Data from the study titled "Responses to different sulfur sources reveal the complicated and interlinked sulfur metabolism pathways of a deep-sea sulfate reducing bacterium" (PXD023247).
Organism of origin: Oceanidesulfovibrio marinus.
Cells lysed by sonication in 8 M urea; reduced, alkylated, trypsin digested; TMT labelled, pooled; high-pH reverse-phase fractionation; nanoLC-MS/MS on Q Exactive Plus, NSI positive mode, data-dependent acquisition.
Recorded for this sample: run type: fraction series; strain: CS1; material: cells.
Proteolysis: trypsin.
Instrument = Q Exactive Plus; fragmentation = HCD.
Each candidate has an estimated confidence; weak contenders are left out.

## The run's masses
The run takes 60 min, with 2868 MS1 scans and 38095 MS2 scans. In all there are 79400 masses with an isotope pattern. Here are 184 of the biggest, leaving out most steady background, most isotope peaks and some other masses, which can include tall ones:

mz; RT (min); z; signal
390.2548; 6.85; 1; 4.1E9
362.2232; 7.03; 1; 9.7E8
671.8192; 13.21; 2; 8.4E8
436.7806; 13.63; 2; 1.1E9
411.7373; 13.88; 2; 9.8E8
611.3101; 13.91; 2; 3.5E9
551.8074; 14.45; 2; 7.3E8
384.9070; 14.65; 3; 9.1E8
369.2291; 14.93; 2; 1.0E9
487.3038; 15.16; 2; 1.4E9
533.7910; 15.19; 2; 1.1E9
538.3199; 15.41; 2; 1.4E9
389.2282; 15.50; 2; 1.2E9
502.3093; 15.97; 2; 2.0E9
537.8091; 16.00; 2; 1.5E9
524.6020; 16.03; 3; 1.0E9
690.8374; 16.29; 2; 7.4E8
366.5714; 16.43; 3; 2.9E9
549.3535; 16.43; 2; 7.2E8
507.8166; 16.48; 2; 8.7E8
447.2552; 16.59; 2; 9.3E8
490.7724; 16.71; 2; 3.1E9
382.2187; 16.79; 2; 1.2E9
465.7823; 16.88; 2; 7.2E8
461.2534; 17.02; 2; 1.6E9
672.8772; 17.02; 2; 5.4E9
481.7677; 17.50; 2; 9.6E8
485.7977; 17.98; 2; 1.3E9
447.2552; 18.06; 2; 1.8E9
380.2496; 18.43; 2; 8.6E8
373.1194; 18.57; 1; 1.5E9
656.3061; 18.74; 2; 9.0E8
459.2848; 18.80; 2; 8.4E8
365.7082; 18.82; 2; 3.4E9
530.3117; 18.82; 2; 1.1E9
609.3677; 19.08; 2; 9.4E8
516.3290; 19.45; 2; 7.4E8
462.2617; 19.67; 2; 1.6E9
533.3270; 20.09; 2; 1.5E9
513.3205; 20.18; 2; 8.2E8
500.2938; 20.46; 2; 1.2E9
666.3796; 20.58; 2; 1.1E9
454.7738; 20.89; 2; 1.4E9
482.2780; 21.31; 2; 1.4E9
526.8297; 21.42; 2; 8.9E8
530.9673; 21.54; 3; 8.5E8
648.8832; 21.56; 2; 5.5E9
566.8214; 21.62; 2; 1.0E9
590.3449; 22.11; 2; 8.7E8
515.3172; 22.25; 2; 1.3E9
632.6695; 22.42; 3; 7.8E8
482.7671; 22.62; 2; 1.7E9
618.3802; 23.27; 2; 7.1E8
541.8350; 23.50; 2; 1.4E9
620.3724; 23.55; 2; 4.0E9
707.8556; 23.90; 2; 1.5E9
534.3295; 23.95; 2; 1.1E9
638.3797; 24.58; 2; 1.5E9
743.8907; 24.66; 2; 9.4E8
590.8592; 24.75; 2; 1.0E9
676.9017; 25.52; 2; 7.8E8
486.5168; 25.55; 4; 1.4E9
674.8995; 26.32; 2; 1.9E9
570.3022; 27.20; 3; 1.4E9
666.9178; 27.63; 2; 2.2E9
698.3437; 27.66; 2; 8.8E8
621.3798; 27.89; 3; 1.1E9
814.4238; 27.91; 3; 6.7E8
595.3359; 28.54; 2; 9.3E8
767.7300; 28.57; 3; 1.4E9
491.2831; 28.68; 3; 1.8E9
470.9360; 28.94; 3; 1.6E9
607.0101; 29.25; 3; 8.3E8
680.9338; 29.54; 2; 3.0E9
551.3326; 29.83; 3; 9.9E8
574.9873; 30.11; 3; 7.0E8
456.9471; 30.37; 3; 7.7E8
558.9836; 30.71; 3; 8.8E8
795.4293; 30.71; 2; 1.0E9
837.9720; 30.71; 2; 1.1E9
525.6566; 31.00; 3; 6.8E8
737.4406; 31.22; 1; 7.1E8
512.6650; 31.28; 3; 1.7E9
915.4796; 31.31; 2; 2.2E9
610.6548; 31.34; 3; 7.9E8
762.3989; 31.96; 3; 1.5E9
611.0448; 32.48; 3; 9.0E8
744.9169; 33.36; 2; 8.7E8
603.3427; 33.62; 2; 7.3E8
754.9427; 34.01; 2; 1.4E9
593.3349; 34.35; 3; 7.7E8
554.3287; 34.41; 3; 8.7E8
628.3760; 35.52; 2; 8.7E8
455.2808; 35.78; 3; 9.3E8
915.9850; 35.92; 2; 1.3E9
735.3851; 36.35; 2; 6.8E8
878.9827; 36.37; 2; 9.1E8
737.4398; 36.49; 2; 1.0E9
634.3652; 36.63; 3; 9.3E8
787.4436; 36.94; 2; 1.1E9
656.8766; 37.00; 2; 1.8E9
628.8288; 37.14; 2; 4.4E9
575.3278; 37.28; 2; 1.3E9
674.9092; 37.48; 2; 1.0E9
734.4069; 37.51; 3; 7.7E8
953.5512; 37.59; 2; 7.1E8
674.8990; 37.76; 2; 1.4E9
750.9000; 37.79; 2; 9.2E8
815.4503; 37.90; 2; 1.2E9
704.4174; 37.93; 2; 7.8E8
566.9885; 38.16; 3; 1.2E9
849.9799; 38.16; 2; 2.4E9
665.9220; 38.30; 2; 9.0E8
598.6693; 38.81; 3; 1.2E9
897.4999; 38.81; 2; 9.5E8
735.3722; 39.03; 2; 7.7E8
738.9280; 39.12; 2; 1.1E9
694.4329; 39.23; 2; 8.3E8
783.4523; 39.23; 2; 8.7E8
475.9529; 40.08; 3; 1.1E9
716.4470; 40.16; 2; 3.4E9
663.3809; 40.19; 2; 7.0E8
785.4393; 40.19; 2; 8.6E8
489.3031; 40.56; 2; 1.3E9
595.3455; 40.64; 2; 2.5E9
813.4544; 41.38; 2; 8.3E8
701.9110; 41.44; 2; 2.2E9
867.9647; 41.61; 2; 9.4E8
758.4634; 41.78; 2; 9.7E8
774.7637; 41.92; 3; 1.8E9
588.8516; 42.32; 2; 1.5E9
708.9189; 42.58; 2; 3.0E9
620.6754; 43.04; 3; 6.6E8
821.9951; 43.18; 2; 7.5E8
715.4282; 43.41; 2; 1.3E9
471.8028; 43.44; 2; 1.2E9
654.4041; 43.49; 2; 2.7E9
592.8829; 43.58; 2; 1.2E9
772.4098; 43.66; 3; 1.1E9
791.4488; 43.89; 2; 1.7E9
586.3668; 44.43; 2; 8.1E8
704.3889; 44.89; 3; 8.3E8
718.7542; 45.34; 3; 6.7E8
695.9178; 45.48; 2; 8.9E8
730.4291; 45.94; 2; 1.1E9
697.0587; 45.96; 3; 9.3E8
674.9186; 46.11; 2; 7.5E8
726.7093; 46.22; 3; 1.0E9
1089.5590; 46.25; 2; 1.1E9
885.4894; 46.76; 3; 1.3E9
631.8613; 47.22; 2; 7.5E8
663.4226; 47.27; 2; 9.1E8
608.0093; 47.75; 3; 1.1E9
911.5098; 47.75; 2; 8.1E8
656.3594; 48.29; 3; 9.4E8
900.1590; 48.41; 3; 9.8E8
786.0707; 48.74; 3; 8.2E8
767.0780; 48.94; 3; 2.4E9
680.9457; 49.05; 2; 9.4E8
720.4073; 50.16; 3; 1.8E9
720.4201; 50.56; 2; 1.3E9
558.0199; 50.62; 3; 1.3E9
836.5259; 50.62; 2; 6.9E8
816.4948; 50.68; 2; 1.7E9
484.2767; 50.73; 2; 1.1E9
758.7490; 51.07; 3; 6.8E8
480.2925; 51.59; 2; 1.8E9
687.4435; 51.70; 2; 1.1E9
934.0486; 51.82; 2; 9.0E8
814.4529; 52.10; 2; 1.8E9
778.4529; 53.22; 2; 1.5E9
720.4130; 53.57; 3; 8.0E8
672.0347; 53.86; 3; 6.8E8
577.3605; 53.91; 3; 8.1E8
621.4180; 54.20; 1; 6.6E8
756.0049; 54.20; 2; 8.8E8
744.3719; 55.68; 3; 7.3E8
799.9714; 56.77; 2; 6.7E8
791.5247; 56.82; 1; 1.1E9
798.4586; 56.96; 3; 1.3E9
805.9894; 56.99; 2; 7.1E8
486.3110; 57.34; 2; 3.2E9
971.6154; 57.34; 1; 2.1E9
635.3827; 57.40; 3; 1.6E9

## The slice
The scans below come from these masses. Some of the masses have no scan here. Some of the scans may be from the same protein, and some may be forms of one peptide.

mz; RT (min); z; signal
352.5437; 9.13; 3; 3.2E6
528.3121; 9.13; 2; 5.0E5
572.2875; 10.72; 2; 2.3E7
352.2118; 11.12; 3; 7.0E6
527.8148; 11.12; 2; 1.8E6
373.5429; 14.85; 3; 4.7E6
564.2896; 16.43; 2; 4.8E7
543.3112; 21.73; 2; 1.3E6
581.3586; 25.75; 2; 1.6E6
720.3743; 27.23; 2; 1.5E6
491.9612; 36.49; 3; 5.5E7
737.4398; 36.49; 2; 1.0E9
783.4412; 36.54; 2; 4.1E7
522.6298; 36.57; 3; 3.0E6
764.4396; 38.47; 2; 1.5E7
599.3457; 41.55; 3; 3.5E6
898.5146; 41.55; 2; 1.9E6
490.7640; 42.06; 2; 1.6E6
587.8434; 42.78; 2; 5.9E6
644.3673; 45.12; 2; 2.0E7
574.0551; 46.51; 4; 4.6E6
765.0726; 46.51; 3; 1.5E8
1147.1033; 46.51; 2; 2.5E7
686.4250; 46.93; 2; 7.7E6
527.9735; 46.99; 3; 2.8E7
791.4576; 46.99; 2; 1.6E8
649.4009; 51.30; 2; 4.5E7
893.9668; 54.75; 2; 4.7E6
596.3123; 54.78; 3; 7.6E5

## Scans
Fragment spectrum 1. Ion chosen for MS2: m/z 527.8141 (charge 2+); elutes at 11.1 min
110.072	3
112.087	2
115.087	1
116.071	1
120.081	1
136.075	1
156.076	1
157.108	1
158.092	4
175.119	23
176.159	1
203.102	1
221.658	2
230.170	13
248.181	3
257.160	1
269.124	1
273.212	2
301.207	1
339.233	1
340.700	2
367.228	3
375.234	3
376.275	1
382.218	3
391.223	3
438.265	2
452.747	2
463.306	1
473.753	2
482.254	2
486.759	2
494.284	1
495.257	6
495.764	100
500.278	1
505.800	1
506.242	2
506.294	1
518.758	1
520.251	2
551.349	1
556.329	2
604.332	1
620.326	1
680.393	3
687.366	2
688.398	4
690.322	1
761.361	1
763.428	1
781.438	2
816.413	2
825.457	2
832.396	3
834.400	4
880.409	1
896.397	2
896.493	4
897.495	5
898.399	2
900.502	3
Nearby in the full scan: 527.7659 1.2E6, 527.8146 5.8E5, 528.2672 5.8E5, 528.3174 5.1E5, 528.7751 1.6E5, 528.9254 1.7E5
Top candidate: (+229.16)-HALETVR (0.99)
Peak labels: 175.119 is y1; 375.234 is y3; 688.398 is y6; 367.228 is b1; 438.265 is b2; 551.349 is b3; 680.393 is b4; 340.700 is b4++; 781.438 is b5; 391.223 is b5++; 157.108 is y1-H2O; 158.092 is y1-NH3; 257.160 is y2-NH3; 763.428 is b5-H2O; 382.218 is b5-H2O++; 339.233 is a1; 110.072 is Imm-H; 112.087 is Imm-R-NH3; 230.170 is intact tag

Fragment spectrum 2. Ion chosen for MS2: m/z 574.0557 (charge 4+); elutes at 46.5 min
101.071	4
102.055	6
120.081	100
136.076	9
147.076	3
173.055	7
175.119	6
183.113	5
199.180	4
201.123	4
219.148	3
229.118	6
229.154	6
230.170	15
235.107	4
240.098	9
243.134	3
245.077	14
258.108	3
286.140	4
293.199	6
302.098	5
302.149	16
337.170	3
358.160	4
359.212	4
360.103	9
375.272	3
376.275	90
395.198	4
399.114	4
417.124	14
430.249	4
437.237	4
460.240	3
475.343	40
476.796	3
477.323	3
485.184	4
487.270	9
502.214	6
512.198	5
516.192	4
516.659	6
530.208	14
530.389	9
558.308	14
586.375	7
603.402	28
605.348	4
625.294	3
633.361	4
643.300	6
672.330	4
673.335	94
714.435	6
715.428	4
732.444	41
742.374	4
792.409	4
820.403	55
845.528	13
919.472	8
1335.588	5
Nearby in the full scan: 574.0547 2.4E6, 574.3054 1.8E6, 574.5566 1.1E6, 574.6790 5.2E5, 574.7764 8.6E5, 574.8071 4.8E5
Top candidate: (+229.16)-EAGADFVGDEDLIEQVK(+229.16) (0.99)
Peak labels: 376.275 is y1; 475.343 is y2; 603.402 is y3; 732.444 is y4; 845.528 is y5; 359.212 is b1; 430.249 is b2; 487.270 is b3; 558.308 is b4; 673.335 is b5; 820.403 is b6; 919.472 is b7; 1335.588 is b11; 586.375 is y3-NH3; 714.435 is y4-H2O; 792.409 is a6; 173.055 is internal GD; 201.123 is internal DL-CO; 229.118 is internal DL; 240.098 is internal EQ-H2O; 243.134 is internal IE; 245.077 is internal DE; 258.108 is internal EQ; 302.098 is internal GDE; 358.160 is internal EDL; 360.103 is internal DED; 417.124 is internal GDED; 101.071 is Imm-Q; 102.055 is Imm-E; 120.081 is Imm-F; 230.170 is intact tag

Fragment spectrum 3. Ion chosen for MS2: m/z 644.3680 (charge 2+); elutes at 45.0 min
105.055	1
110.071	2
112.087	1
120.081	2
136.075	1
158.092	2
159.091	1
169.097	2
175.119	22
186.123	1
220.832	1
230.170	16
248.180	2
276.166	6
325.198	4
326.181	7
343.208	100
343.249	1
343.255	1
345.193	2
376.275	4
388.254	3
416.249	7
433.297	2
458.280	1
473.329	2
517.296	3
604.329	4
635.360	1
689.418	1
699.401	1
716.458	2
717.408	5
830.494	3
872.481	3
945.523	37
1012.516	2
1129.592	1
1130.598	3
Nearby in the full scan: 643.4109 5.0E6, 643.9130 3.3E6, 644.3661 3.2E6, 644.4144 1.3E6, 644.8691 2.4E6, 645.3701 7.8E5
Top candidate: (+229.16)-WTSILDPAR (0.99)
Peak labels: 175.119 is y1; 343.208 is y3; 872.481 is y8; 416.249 is b1; 517.296 is b2; 604.329 is b3; 717.408 is b4; 830.494 is b5; 945.523 is b6; 158.092 is y1-NH3; 325.198 is y3-H2O; 326.181 is y3-NH3; 699.401 is b4-H2O; 388.254 is a1; 689.418 is a4; 635.360 is precursor-H2O++; 169.097 is internal PA; 112.087 is Imm-R-NH3; 159.091 is Imm-W; 230.170 is intact tag

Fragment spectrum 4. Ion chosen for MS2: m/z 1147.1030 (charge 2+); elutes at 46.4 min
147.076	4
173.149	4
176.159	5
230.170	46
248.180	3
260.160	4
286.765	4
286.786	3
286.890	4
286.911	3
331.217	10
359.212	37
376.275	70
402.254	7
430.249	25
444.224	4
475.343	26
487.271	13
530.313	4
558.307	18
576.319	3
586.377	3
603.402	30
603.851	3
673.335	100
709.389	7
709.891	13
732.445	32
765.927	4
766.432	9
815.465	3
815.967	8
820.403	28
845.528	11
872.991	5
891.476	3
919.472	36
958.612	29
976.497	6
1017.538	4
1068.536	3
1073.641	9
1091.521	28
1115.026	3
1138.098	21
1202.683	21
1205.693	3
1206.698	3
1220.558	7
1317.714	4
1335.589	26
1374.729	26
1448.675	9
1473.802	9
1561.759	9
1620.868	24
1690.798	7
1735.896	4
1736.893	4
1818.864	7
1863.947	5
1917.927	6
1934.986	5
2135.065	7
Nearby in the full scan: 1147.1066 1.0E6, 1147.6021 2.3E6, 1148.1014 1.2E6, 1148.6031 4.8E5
Same neutral mass as scan 2, in a different charge state and at about the same time. Recurring here: scan 2's b6, b7, b11, y1, y2, y3, y4 and y5.
Top candidate: (+229.16)-EAGADFVGDEDLIEQVK(+229.16) (0.99)
Peak labels: 376.275 is y1; 475.343 is y2; 603.402 is y3; 732.445 is y4; 845.528 is y5; 958.612 is y6; 1073.641 is y7; 1202.683 is y8; 1317.714 is y9; 1374.729 is y10; 1473.802 is y11; 1620.868 is y12; 1735.896 is y13; 1863.947 is y15; 1934.986 is y16; 359.212 is b1; 430.249 is b2; 487.271 is b3; 558.307 is b4; 673.335 is b5; 820.403 is b6; 919.472 is b7; 976.497 is b8; 1091.521 is b9; 1220.558 is b10; 1335.589 is b11; 1448.675 is b12; 1561.759 is b13; 1690.798 is b14; 1818.864 is b15; 1917.927 is b16; 586.377 is y3-NH3; 331.217 is a1; 402.254 is a2; 530.313 is a4; 891.476 is a7; 1138.098 is precursor-H2O++; 230.170 is intact tag; 1736.893 is y13 iso1

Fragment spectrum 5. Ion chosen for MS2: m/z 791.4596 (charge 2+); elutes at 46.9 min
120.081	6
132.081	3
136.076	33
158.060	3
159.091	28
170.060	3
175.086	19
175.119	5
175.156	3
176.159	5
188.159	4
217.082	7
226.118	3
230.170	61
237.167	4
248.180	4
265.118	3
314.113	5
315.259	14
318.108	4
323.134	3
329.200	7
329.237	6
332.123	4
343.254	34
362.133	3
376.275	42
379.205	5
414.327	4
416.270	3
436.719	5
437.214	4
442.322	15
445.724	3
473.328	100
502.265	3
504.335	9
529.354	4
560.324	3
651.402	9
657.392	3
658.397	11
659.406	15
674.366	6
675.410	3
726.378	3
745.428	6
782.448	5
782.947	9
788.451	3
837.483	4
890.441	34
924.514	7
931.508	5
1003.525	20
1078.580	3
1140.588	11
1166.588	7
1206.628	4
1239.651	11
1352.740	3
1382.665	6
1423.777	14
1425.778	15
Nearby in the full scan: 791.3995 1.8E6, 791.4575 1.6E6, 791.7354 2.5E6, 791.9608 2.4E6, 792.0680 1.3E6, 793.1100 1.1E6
Top candidate: (+229.16)-LVSESWFQK(+229.16) (0.99)
Peak labels: 376.275 is y1; 504.335 is y2; 651.402 is y3; 837.483 is y4; 924.514 is y5; 1140.588 is y7; 1239.651 is y8; 343.254 is b1; 442.322 is b2; 529.354 is b3; 658.397 is b4; 745.428 is b5; 931.508 is b6; 1078.580 is b7; 1206.628 is b8; 315.259 is a1; 414.327 is a2; 782.448 is precursor-H2O++; 782.947 is precursor-NH3++; 120.081 is Imm-F; 159.091 is Imm-W; 230.170 is intact tag

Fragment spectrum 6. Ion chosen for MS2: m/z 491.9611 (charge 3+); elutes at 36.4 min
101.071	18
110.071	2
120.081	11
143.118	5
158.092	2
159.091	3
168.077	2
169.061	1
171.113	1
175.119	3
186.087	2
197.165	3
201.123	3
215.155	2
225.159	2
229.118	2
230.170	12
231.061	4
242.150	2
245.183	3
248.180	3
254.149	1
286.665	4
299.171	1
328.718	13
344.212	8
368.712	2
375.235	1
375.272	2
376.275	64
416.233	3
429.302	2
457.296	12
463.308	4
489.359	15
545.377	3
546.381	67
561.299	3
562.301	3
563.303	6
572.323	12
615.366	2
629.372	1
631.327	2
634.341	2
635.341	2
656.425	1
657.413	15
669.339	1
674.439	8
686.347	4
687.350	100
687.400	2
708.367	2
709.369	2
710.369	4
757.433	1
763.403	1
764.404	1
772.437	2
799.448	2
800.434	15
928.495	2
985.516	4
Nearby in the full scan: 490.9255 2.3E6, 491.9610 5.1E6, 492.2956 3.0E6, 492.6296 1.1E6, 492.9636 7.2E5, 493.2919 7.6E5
Top candidate: (+229.16)-NIDDLQGLK(+229.16) (0.99)
Peak labels: 376.275 is y1; 489.359 is y2; 245.183 is y2++; 546.381 is y3; 674.439 is y4; 344.212 is b1; 457.296 is b2; 572.323 is b3; 687.350 is b4; 800.434 is b5; 928.495 is b6; 985.516 is b7; 656.425 is y4-H2O; 657.413 is y4-NH3; 669.339 is b4-H2O; 429.302 is a2; 772.437 is a5; 143.118 is internal GL-CO; 158.092 is internal QG-CO; 171.113 is internal GL; 186.087 is internal QG; 201.123 is internal ID-CO; 229.118 is internal ID; 231.061 is internal DD; 242.150 is internal LQ; 299.171 is internal LQG; 101.071 is Imm-Q; 230.170 is intact tag
Apparently also in the isolation window: (+229.16)-DAFAQFGEVTR, charge 3, m/z 490.59; its peaks: 175.119 is y1; 375.235 is y3; 416.233 is b2; 561.299 is y5; 563.303 is b3; 634.341 is b4; 708.367 is y6

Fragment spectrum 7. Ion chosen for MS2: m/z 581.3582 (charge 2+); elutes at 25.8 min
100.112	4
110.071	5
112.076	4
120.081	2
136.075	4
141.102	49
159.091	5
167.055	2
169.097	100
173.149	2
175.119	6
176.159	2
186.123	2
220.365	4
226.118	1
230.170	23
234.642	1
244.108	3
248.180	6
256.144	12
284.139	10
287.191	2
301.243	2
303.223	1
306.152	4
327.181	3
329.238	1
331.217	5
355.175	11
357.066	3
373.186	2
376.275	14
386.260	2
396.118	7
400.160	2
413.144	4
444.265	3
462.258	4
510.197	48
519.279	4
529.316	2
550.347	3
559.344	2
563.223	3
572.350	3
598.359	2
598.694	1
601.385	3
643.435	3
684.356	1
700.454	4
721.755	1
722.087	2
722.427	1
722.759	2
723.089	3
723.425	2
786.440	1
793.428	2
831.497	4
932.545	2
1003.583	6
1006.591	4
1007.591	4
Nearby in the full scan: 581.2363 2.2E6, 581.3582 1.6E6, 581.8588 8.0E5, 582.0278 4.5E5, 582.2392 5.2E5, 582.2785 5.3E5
Top candidate: (+229.16)-TMGPGIK(+229.16) (0.25) or another sequence or form (0.75)
Peak labels: 376.275 is y1; 643.435 is y4; 700.454 is y5; 831.497 is y6; 331.217 is b1; 462.258 is b2; 519.279 is b3; 786.440 is b6; 303.223 is a1; 572.350 is precursor-H2O++; 230.170 is intact tag

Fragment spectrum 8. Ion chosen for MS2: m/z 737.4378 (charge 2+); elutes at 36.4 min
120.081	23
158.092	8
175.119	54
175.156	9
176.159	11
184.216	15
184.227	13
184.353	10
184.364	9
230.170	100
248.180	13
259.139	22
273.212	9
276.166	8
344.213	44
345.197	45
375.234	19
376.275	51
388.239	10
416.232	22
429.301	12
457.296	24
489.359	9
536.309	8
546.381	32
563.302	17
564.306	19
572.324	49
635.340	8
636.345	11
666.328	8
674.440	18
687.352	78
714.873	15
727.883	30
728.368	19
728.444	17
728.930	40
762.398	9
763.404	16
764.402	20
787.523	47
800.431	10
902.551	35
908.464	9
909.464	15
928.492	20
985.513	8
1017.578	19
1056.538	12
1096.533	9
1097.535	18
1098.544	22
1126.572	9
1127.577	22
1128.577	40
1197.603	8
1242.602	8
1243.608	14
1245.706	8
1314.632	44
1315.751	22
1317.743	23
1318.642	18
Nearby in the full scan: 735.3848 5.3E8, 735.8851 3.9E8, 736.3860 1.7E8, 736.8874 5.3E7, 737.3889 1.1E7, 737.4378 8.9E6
Same neutral mass as scan 6, at another charge and at about the same time. Recurring here: scan 6's b4, b5, b6, b7, y1, y2, y3 and y4.
Top candidate: (+229.16)-NIDDLQGLK(+229.16) (0.99)
Peak labels: 376.275 is y1; 489.359 is y2; 546.381 is y3; 674.440 is y4; 787.523 is y5; 902.551 is y6; 1017.578 is y7; 344.213 is b1; 457.296 is b2; 572.324 is b3; 687.352 is b4; 800.431 is b5; 928.492 is b6; 985.513 is b7; 429.301 is a2; 728.930 is precursor-NH3++; 230.170 is intact tag

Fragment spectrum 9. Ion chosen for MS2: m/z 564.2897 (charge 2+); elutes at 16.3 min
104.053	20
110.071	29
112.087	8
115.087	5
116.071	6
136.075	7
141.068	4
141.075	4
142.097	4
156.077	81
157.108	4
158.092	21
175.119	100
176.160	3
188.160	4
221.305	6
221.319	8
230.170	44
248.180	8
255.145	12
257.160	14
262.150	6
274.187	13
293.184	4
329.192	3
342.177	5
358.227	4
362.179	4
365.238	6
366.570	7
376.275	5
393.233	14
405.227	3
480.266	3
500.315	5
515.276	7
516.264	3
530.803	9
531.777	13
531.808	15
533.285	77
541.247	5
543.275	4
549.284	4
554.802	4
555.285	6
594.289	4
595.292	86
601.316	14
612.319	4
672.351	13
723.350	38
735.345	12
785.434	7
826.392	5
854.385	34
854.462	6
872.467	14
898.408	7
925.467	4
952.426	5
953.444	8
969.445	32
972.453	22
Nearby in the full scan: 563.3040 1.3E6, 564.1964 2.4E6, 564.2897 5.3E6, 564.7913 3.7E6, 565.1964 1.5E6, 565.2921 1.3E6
Top candidate: (+229.16)-YSDQMVR (0.99)
Peak labels: 175.119 is y1; 274.187 is y2; 405.227 is y3; 533.285 is y4; 735.345 is y6; 393.233 is b1; 480.266 is b2; 595.292 is b3; 723.350 is b4; 854.385 is b5; 157.108 is y1-H2O; 158.092 is y1-NH3; 257.160 is y2-NH3; 515.276 is y4-H2O; 516.264 is y4-NH3; 365.238 is a1; 826.392 is a5; 555.285 is precursor-H2O++; 104.053 is Imm-M; 112.087 is Imm-R-NH3; 136.075 is Imm-Y; 230.170 is intact tag

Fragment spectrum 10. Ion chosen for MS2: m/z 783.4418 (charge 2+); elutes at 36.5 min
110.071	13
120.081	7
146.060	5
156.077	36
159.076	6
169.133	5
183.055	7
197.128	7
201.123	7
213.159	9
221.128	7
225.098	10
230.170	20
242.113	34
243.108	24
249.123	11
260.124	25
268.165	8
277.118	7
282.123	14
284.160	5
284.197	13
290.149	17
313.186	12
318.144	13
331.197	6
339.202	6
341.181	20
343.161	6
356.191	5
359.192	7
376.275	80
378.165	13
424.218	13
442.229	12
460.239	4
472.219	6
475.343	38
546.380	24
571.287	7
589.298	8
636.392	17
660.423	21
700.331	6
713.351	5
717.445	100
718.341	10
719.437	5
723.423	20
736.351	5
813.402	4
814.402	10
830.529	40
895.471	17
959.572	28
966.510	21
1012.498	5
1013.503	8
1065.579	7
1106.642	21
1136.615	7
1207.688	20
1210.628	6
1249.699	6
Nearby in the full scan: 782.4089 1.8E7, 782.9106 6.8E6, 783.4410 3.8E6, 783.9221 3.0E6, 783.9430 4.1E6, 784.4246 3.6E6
Top candidate: TGTVTFEIGNAVK(+229.16) (0.99)
Peak labels: 376.275 is y1; 475.343 is y2; 546.380 is y3; 660.423 is y4; 717.445 is y5; 830.529 is y6; 959.572 is y7; 1106.642 is y8; 1207.688 is y9; 159.076 is b2; 260.124 is b3; 359.192 is b4; 460.239 is b5; 736.351 is b7; 242.113 is b3-H2O; 341.181 is b4-H2O; 442.229 is b5-H2O; 589.298 is b6-H2O; 718.341 is b7-H2O; 331.197 is a4; 201.123 is internal TV; 221.128 is internal TF-CO; 243.108 is internal GNA; 249.123 is internal TF; 277.118 is internal FE; 356.191 is internal IGNA; 378.165 is internal TFE; 120.081 is Imm-F; 230.170 is intact tag

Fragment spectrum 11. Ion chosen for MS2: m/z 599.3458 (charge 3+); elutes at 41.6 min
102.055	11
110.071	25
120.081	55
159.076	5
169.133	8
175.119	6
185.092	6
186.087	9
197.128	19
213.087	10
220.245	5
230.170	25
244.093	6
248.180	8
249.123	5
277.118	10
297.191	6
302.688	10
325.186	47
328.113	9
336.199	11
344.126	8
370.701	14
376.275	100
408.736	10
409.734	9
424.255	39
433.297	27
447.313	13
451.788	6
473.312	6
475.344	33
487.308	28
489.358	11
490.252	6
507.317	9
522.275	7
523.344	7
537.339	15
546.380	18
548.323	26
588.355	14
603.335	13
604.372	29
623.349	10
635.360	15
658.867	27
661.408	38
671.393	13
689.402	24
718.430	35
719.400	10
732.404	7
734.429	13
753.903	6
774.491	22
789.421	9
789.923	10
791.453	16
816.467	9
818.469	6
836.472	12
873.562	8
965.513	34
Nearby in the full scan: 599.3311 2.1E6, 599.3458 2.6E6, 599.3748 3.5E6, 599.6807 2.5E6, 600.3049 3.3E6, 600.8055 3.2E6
Relative to scan 10, this peptide measures about 230.15 Da heavier. The peaks in common include scan 10's y1, y2 and y3.
Top candidate: (+229.16)-TGTVTFEIGN(+0.98)AVK(+229.16) (0.98)
Peak labels: 376.275 is y1; 475.344 is y2; 546.380 is y3; 661.408 is y4; 718.430 is y5; 588.355 is b4; 689.402 is b5; 836.472 is b6; 965.513 is b7; 671.393 is b5-H2O; 244.093 is internal GN(+0.98)A; 102.055 is Imm-E; 120.081 is Imm-F; 230.170 is intact tag

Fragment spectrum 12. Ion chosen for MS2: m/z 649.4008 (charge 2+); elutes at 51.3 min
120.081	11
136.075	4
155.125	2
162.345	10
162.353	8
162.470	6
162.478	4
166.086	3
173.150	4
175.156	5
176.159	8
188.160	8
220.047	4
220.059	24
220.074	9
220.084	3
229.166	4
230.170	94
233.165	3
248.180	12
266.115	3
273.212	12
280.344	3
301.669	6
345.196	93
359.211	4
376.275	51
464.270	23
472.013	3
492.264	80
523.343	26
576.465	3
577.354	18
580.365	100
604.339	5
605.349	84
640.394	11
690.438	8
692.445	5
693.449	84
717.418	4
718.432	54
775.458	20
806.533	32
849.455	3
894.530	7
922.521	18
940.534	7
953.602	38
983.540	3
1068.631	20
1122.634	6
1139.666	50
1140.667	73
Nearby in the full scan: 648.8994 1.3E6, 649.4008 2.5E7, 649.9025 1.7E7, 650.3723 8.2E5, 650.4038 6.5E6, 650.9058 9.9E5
Top candidate: (+229.16)-DFILGFK(+229.16) (0.99)
Peak labels: 376.275 is y1; 523.343 is y2; 580.365 is y3; 693.449 is y4; 806.533 is y5; 953.602 is y6; 345.196 is b1; 492.264 is b2; 605.349 is b3; 718.432 is b4; 775.458 is b5; 922.521 is b6; 464.270 is a2; 577.354 is a3; 690.438 is a4; 894.530 is a6; 640.394 is precursor-H2O++; 120.081 is Imm-F; 230.170 is intact tag

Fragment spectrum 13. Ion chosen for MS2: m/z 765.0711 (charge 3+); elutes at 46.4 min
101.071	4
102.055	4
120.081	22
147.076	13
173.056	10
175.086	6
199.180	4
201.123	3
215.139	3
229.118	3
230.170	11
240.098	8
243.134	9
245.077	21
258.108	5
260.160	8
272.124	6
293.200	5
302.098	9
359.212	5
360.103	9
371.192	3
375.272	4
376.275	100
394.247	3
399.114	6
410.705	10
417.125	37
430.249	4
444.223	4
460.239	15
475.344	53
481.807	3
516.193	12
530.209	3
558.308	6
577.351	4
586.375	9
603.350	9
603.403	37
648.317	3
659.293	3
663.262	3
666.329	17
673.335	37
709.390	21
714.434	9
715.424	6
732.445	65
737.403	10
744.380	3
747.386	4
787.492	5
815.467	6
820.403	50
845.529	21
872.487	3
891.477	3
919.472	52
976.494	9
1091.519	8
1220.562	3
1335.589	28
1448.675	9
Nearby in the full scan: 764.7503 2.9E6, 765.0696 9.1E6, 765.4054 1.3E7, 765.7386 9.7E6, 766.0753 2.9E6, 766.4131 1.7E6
Same neutral mass as scan 4, in a different charge state and at about the same time. Recurring here: that scan's b10, b11, b12, y1, y2, y3, y4 and y5.
Top candidate: (+229.16)-EAGADFVGDEDLIEQVK(+229.16) (0.99)
Peak labels: 376.275 is y1; 475.344 is y2; 603.403 is y3; 732.445 is y4; 845.529 is y5; 737.403 is y11++; 359.212 is b1; 430.249 is b2; 558.308 is b4; 673.335 is b5; 820.403 is b6; 919.472 is b7; 976.494 is b8; 1091.519 is b9; 1220.562 is b10; 1335.589 is b11; 1448.675 is b12; 586.375 is y3-NH3; 714.434 is y4-H2O; 715.424 is y4-NH3; 891.477 is a7; 173.056 is internal GD; 201.123 is internal DL-CO; 215.139 is internal IE-CO; 229.118 is internal DL; 240.098 is internal EQ-H2O; 243.134 is internal IE; 245.077 is internal DE; 258.108 is internal EQ; 272.124 is internal VGD; 302.098 is internal GDE; 360.103 is internal DED; 371.192 is internal IEQ; 417.125 is internal GDED; 101.071 is Imm-Q; 102.055 is Imm-E; 120.081 is Imm-F; 230.170 is intact tag

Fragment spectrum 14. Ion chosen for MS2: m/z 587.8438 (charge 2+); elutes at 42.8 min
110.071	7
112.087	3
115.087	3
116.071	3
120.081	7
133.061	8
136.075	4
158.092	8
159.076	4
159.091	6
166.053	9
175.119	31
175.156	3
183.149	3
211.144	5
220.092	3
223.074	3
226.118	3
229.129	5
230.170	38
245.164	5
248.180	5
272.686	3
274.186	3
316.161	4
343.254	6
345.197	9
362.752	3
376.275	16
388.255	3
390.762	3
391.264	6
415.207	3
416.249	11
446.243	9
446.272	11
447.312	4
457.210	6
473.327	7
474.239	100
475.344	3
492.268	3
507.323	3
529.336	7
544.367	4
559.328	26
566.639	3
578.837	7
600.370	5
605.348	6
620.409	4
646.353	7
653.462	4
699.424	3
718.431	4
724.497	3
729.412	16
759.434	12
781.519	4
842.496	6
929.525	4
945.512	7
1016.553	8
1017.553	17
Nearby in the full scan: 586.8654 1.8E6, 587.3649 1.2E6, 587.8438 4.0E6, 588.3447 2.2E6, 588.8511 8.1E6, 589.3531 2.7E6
Top candidate: (+229.16)-WLAELSAR (0.99)
Peak labels: 175.119 is y1; 446.272 is y4; 646.353 is y6; 759.434 is y7; 416.249 is b1; 529.336 is b2; 600.370 is b3; 729.412 is b4; 842.496 is b5; 929.525 is b6; 158.092 is y1-NH3; 229.129 is y2-NH3; 316.161 is y3-NH3; 388.255 is a1; 578.837 is precursor-H2O++; 112.087 is Imm-R-NH3; 159.091 is Imm-W; 230.170 is intact tag

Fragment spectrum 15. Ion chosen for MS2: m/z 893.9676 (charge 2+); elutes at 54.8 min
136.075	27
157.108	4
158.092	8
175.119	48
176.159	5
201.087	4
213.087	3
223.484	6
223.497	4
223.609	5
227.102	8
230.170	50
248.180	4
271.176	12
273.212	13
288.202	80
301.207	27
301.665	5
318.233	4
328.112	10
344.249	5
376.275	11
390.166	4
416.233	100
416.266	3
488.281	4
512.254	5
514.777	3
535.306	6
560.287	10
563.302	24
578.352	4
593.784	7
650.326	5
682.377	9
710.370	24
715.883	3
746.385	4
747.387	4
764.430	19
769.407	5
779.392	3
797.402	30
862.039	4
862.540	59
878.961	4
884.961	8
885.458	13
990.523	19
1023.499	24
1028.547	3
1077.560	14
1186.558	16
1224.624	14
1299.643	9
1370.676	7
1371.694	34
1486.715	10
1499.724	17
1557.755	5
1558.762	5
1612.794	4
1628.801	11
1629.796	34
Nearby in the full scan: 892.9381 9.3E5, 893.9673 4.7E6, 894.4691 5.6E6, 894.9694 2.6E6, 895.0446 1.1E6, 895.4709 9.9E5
Top candidate: (+229.16)-ADFFSPEYLAELR (0.99)
Peak labels: 175.119 is y1; 288.202 is y2; 488.281 is y4; 764.430 is y6; 990.523 is y8; 1077.560 is y9; 1224.624 is y10; 1371.694 is y11; 1486.715 is y12; 301.207 is b1; 416.233 is b2; 563.302 is b3; 710.370 is b4; 797.402 is b5; 1023.499 is b7; 1186.558 is b8; 1299.643 is b9; 1370.676 is b10; 1499.724 is b11; 1612.794 is b12; 157.108 is y1-H2O; 158.092 is y1-NH3; 271.176 is y2-NH3; 779.392 is b5-H2O; 273.212 is a1; 535.306 is a3; 682.377 is a4; 769.407 is a5; 884.961 is precursor-H2O++; 885.458 is precursor-NH3++; 201.087 is internal AE; 227.102 is internal PE; 390.166 is internal PEY; 136.075 is Imm-Y; 230.170 is intact tag

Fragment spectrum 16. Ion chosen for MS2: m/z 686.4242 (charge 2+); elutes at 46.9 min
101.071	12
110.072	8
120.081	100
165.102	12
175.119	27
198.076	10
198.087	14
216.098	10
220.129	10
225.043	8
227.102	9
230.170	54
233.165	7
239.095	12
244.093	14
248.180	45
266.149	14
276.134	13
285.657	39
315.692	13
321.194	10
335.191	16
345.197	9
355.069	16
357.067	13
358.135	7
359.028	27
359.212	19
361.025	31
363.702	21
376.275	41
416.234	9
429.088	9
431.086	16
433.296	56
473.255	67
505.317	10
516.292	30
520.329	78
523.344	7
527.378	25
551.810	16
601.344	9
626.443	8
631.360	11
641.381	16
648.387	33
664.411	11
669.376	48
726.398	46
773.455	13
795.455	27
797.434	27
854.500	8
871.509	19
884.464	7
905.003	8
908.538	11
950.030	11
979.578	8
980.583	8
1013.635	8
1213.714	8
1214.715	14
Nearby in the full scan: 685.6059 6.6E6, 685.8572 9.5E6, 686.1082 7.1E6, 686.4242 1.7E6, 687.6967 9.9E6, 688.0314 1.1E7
Top candidate: (+229.16)-ELTSLPLTLR (0.30) or another sequence or form (0.70)
Peak labels: 175.119 is y1; 1013.635 is y9; 359.212 is b1; 773.455 is b5; 230.170 is intact tag

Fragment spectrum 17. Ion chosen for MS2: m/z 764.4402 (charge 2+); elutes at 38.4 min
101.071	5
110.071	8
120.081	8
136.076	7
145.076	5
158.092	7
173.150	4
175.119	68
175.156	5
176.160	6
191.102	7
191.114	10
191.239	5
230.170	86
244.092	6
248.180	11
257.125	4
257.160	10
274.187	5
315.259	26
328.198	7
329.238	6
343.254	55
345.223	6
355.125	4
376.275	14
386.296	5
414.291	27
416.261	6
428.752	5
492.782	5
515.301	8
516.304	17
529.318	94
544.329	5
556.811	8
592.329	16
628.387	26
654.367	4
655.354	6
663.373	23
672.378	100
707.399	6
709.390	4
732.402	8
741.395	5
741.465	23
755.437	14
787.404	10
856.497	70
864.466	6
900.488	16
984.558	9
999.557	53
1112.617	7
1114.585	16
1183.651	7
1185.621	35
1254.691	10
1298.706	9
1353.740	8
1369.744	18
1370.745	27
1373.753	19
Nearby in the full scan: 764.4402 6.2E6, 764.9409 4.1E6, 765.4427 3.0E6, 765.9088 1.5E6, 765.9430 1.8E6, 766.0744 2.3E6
Top candidate: (+229.16)-LADVLDQQAAVR (0.99)
Peak labels: 175.119 is y1; 274.187 is y2; 345.223 is y3; 416.261 is y4; 672.378 is y6; 787.404 is y7; 900.488 is y8; 999.557 is y9; 1114.585 is y10; 1185.621 is y11; 343.254 is b1; 414.291 is b2; 529.318 is b3; 628.387 is b4; 741.465 is b5; 856.497 is b6; 984.558 is b7; 1112.617 is b8; 1183.651 is b9; 1254.691 is b10; 158.092 is y1-NH3; 257.160 is y2-NH3; 328.198 is y3-NH3; 655.354 is y6-NH3; 315.259 is a1; 386.296 is a2; 755.437 is precursor-H2O++; 244.092 is internal DQ; 257.125 is internal QQ; 101.071 is Imm-Q; 230.170 is intact tag

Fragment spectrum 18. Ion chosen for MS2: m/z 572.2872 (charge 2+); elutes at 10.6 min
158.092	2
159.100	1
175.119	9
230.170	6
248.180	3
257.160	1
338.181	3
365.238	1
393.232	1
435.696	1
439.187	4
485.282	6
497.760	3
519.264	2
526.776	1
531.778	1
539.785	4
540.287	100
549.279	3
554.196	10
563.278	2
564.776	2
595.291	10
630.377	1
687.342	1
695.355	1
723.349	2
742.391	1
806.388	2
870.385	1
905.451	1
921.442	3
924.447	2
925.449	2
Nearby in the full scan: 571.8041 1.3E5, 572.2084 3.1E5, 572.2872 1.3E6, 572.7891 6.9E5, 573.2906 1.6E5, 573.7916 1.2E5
Relative to scan 9, this peptide measures about 15.99 Da heavier. The peaks in common include that scan's b1, b3, b4 and y1. Moved by the same mass: scan 9's b5 to 870.385, y4 to 549.279.
Top candidate: (+229.16)-YSDQM(+15.99)VR (0.99)
Peak labels: 175.119 is y1; 549.279 is y4; 393.232 is b1; 595.291 is b3; 723.349 is b4; 870.385 is b5; 158.092 is y1-NH3; 257.160 is y2-NH3; 485.282 is y4-CH4SO; 687.342 is y6-CH4SO; 806.388 is b5-CH4SO; 905.451 is b6-CH4SO; 365.238 is a1; 695.355 is a4; 540.287 is precursor-CH4SO++; 563.278 is precursor-H2O++; 230.170 is intact tag

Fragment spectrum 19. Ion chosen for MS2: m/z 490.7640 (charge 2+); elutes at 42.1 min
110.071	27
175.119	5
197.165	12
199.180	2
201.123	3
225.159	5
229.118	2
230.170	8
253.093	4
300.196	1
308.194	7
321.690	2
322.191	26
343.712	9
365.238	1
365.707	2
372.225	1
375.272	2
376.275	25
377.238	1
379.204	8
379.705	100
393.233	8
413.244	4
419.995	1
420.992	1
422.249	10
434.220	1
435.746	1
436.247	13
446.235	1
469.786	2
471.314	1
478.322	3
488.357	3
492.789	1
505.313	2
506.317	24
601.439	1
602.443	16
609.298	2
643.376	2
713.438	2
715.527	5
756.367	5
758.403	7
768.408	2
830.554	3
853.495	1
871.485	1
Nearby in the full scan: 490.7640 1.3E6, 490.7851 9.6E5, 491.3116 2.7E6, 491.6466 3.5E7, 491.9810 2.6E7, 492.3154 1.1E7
Top candidate: unidentified
Seems to contain ions of: (+229.16)-YIHDLLLK(+229.16), charge 3, m/z 491.65; its peaks: 376.275 is y1; 506.317 is b2; 602.443 is y3; 643.376 is b3; 715.527 is y4; 758.403 is b4; 830.554 is y5; 871.485 is b5

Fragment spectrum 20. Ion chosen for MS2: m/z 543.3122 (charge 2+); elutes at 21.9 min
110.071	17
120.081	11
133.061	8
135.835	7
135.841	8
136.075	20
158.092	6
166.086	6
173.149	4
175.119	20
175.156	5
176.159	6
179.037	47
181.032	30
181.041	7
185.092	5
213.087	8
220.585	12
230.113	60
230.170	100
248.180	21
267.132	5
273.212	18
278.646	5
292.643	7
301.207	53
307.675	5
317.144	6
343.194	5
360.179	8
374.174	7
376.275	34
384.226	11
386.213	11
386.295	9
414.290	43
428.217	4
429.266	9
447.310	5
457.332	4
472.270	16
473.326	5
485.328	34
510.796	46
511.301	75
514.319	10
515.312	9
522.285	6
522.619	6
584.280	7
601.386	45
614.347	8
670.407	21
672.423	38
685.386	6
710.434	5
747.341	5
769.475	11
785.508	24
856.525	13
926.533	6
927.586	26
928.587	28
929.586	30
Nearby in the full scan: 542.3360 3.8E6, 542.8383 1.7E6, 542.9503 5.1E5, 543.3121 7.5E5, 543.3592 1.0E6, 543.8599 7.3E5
Top candidate: (+229.16)-QAIQVSPN (0.45) or another sequence or form (0.55)
Peak labels: 133.061 is y1; 230.113 is y2; 317.144 is y3; 429.266 is b2; 670.407 is b4; 769.475 is b5; 213.087 is y2-NH3; 230.170 is intact tag

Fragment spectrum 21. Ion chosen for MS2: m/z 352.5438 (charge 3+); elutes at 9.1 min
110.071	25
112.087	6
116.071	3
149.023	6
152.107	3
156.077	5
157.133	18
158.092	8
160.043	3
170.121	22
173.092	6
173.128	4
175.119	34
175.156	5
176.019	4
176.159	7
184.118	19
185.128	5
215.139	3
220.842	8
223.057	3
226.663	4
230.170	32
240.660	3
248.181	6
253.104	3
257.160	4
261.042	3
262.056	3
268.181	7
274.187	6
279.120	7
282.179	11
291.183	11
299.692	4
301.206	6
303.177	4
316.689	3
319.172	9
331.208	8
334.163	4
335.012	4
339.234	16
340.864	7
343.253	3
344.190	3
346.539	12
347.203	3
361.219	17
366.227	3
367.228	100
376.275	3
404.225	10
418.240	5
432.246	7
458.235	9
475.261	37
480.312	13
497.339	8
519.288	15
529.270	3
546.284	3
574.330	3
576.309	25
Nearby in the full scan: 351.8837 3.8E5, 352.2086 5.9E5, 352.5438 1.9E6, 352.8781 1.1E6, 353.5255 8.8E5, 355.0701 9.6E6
Top candidate: (+229.16)-HLTNSVR (0.99)
Peak labels: 175.119 is y1; 274.187 is y2; 361.219 is y3; 475.261 is y4; 576.309 is y5; 367.228 is b1; 184.118 is b1++; 480.312 is b2; 240.660 is b2++; 291.183 is b3++; 158.092 is y1-NH3; 257.160 is y2-NH3; 344.190 is y3-NH3; 458.235 is y4-NH3; 282.179 is b3-H2O++; 432.246 is b6-H2O++; 339.234 is a1; 346.539 is precursor-H2O+++; 215.139 is internal LT; 110.071 is Imm-H; 112.087 is Imm-R-NH3; 230.170 is intact tag

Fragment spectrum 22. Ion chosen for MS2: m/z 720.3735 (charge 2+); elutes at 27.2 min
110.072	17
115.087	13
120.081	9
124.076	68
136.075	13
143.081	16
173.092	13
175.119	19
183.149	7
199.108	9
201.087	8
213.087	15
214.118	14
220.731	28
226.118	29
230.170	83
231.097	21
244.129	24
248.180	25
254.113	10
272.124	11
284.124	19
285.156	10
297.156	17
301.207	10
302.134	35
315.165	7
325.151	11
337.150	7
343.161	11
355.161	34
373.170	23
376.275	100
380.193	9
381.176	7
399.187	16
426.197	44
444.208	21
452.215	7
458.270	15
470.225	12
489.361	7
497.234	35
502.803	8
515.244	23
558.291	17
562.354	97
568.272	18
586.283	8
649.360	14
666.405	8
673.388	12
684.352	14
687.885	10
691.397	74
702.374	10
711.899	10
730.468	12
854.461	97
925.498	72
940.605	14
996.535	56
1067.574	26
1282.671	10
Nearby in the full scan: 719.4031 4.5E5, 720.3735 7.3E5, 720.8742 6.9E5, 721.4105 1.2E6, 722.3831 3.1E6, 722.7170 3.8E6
Top candidate: AATEAAAYEWK(+229.16) (0.99)
Peak labels: 376.275 is y1; 562.354 is y2; 691.397 is y3; 854.461 is y4; 925.498 is y5; 996.535 is y6; 1067.574 is y7; 143.081 is b2; 244.129 is b3; 373.170 is b4; 444.208 is b5; 515.244 is b6; 586.283 is b7; 673.388 is y3-H2O; 226.118 is b3-H2O; 355.161 is b4-H2O; 426.197 is b5-H2O; 497.234 is b6-H2O; 568.272 is b7-H2O; 115.087 is a2; 558.291 is a7; 173.092 is internal AT; 201.087 is internal EA; 213.087 is internal TE-H2O; 214.118 is internal AAA; 231.097 is internal TE; 254.113 is internal EAA-H2O; 272.124 is internal EAA; 284.124 is internal ATE-H2O; 302.134 is internal ATE; 343.161 is internal EAAA; 136.075 is Imm-Y; 230.170 is intact tag

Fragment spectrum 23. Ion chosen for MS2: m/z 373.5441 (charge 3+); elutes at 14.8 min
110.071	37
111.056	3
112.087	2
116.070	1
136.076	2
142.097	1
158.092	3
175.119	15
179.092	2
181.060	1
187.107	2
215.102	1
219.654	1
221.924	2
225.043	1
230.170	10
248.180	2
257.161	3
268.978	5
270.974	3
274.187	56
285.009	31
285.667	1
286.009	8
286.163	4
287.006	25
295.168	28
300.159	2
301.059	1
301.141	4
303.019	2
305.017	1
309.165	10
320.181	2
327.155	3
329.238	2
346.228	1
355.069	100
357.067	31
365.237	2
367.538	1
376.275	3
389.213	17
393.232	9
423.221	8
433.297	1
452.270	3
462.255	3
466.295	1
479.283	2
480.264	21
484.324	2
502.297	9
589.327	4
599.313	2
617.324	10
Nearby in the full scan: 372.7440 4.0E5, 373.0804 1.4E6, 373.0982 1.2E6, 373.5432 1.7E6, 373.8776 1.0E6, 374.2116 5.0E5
Top candidate: (+229.16)-YSHIDVR (0.99)
Peak labels: 175.119 is y1; 274.187 is y2; 389.213 is y3; 502.297 is y4; 320.181 is y5++; 393.232 is b1; 480.264 is b2; 617.324 is b3; 309.165 is b3++; 423.221 is b5++; 158.092 is y1-NH3; 257.161 is y2-NH3; 462.255 is b2-H2O; 599.313 is b3-H2O; 300.159 is b3-H2O++; 365.237 is a1; 452.270 is a2; 589.327 is a3; 367.538 is precursor-H2O+++; 187.107 is internal DV-CO; 215.102 is internal DV; 110.071 is Imm-H; 112.087 is Imm-R-NH3; 136.076 is Imm-Y; 230.170 is intact tag

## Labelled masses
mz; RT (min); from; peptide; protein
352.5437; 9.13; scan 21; (+229.16)-HLTNSVR; TRAP transporter substrate-binding protein (A0ABX6NDM4)
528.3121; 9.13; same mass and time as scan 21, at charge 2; (+229.16)-HLTNSVR; TRAP transporter substrate-binding protein (A0ABX6NDM4)
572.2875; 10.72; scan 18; (+229.16)-YSDQM(+15.99)VR; rplA
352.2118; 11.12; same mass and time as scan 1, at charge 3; (+229.16)-HALETVR; glnD
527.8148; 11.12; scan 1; (+229.16)-HALETVR; glnD
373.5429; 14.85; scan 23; (+229.16)-YSHIDVR; AarF/ABC1/UbiB kinase family protein (A0A6P1ZCA6)
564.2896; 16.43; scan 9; (+229.16)-YSDQMVR; rplA
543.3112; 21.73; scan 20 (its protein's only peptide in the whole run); (+229.16)-QAIQVSPN (only a guess); Tetratricopeptide repeat-containing protein (A0ABX6NBN5), if the peptide is right (rests on one peptide)
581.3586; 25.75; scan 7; (+229.16)-TMGPGIK(+229.16) (only a guess); rplA, if the peptide is right
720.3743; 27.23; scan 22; AATEAAAYEWK(+229.16); TRAP transporter substrate-binding protein (A0ABX6NDM4)
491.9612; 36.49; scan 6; (+229.16)-NIDDLQGLK(+229.16); TRAP transporter substrate-binding protein (A0ABX6NDM4)
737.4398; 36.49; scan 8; (+229.16)-NIDDLQGLK(+229.16); TRAP transporter substrate-binding protein (A0ABX6NDM4)
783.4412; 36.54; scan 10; TGTVTFEIGNAVK(+229.16); rplA
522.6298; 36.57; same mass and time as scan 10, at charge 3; TGTVTFEIGNAVK(+229.16); rplA
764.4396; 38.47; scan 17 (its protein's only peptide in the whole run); (+229.16)-LADVLDQQAAVR; ruvX (rests on one peptide)
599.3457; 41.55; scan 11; (+229.16)-TGTVTFEIGN(+0.98)AVK(+229.16); rplA
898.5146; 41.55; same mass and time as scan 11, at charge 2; (+229.16)-TGTVTFEIGN(+0.98)AVK(+229.16); rplA
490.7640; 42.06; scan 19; no label; -
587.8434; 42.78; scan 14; (+229.16)-WLAELSAR; glnD
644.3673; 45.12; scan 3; (+229.16)-WTSILDPAR; Carbonic anhydrase (A0A6P1ZFA2)
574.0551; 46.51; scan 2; (+229.16)-EAGADFVGDEDLIEQVK(+229.16); rplA
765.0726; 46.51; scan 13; (+229.16)-EAGADFVGDEDLIEQVK(+229.16); rplA
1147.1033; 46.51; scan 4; (+229.16)-EAGADFVGDEDLIEQVK(+229.16); rplA
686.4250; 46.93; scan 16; (+229.16)-ELTSLPLTLR (only a guess); AarF/ABC1/UbiB kinase family protein (A0A6P1ZCA6), if the peptide is right
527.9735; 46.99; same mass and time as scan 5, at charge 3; (+229.16)-LVSESWFQK(+229.16); TRAP transporter substrate-binding protein (A0ABX6NDM4)
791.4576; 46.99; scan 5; (+229.16)-LVSESWFQK(+229.16); TRAP transporter substrate-binding protein (A0ABX6NDM4)
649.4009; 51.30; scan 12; (+229.16)-DFILGFK(+229.16); Carbonic anhydrase (A0A6P1ZFA2)
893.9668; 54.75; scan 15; (+229.16)-ADFFSPEYLAELR; AarF/ABC1/UbiB kinase family protein (A0A6P1ZCA6)
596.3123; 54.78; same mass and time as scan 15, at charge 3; (+229.16)-ADFFSPEYLAELR; AarF/ABC1/UbiB kinase family protein (A0A6P1ZCA6)

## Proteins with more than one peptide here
- Scans 1 and 14: 2 peptides of Bifunctional uridylyltransferase/uridylyl-removing enzyme (glnD, A0ABX6NGX4). These scans cover residues 442-448 and 471-478 of its 899 residues.
- Scans 2, 4, 9, 10, 11, 13 and 18: 3 peptides of Large ribosomal subunit protein uL1 (rplA, A0A6P1ZIH1). These scans cover residues 53-59, 88-104 and 141-153 of its 234 residues. Scan 7 may belong here too.
- Scans 3 and 12: 2 peptides of Carbonic anhydrase (DQK91_19380, A0A6P1ZFA2). These scans cover residues 6-12 and 126-134 of its 216 residues.
- Scans 5, 6, 8, 21 and 22: 4 peptides of TRAP transporter substrate-binding protein (E8L03_07090, A0ABX6NDM4). These scans cover residues 153-159, 163-171, 243-251 and 263-273 of its 332 residues.
- Scans 15 and 23: 2 peptides of AarF/ABC1/UbiB kinase family protein (DQK91_20570, A0A6P1ZCA6). These scans cover residues 84-96 and 221-227 of its 537 residues. Scan 16 may belong here too.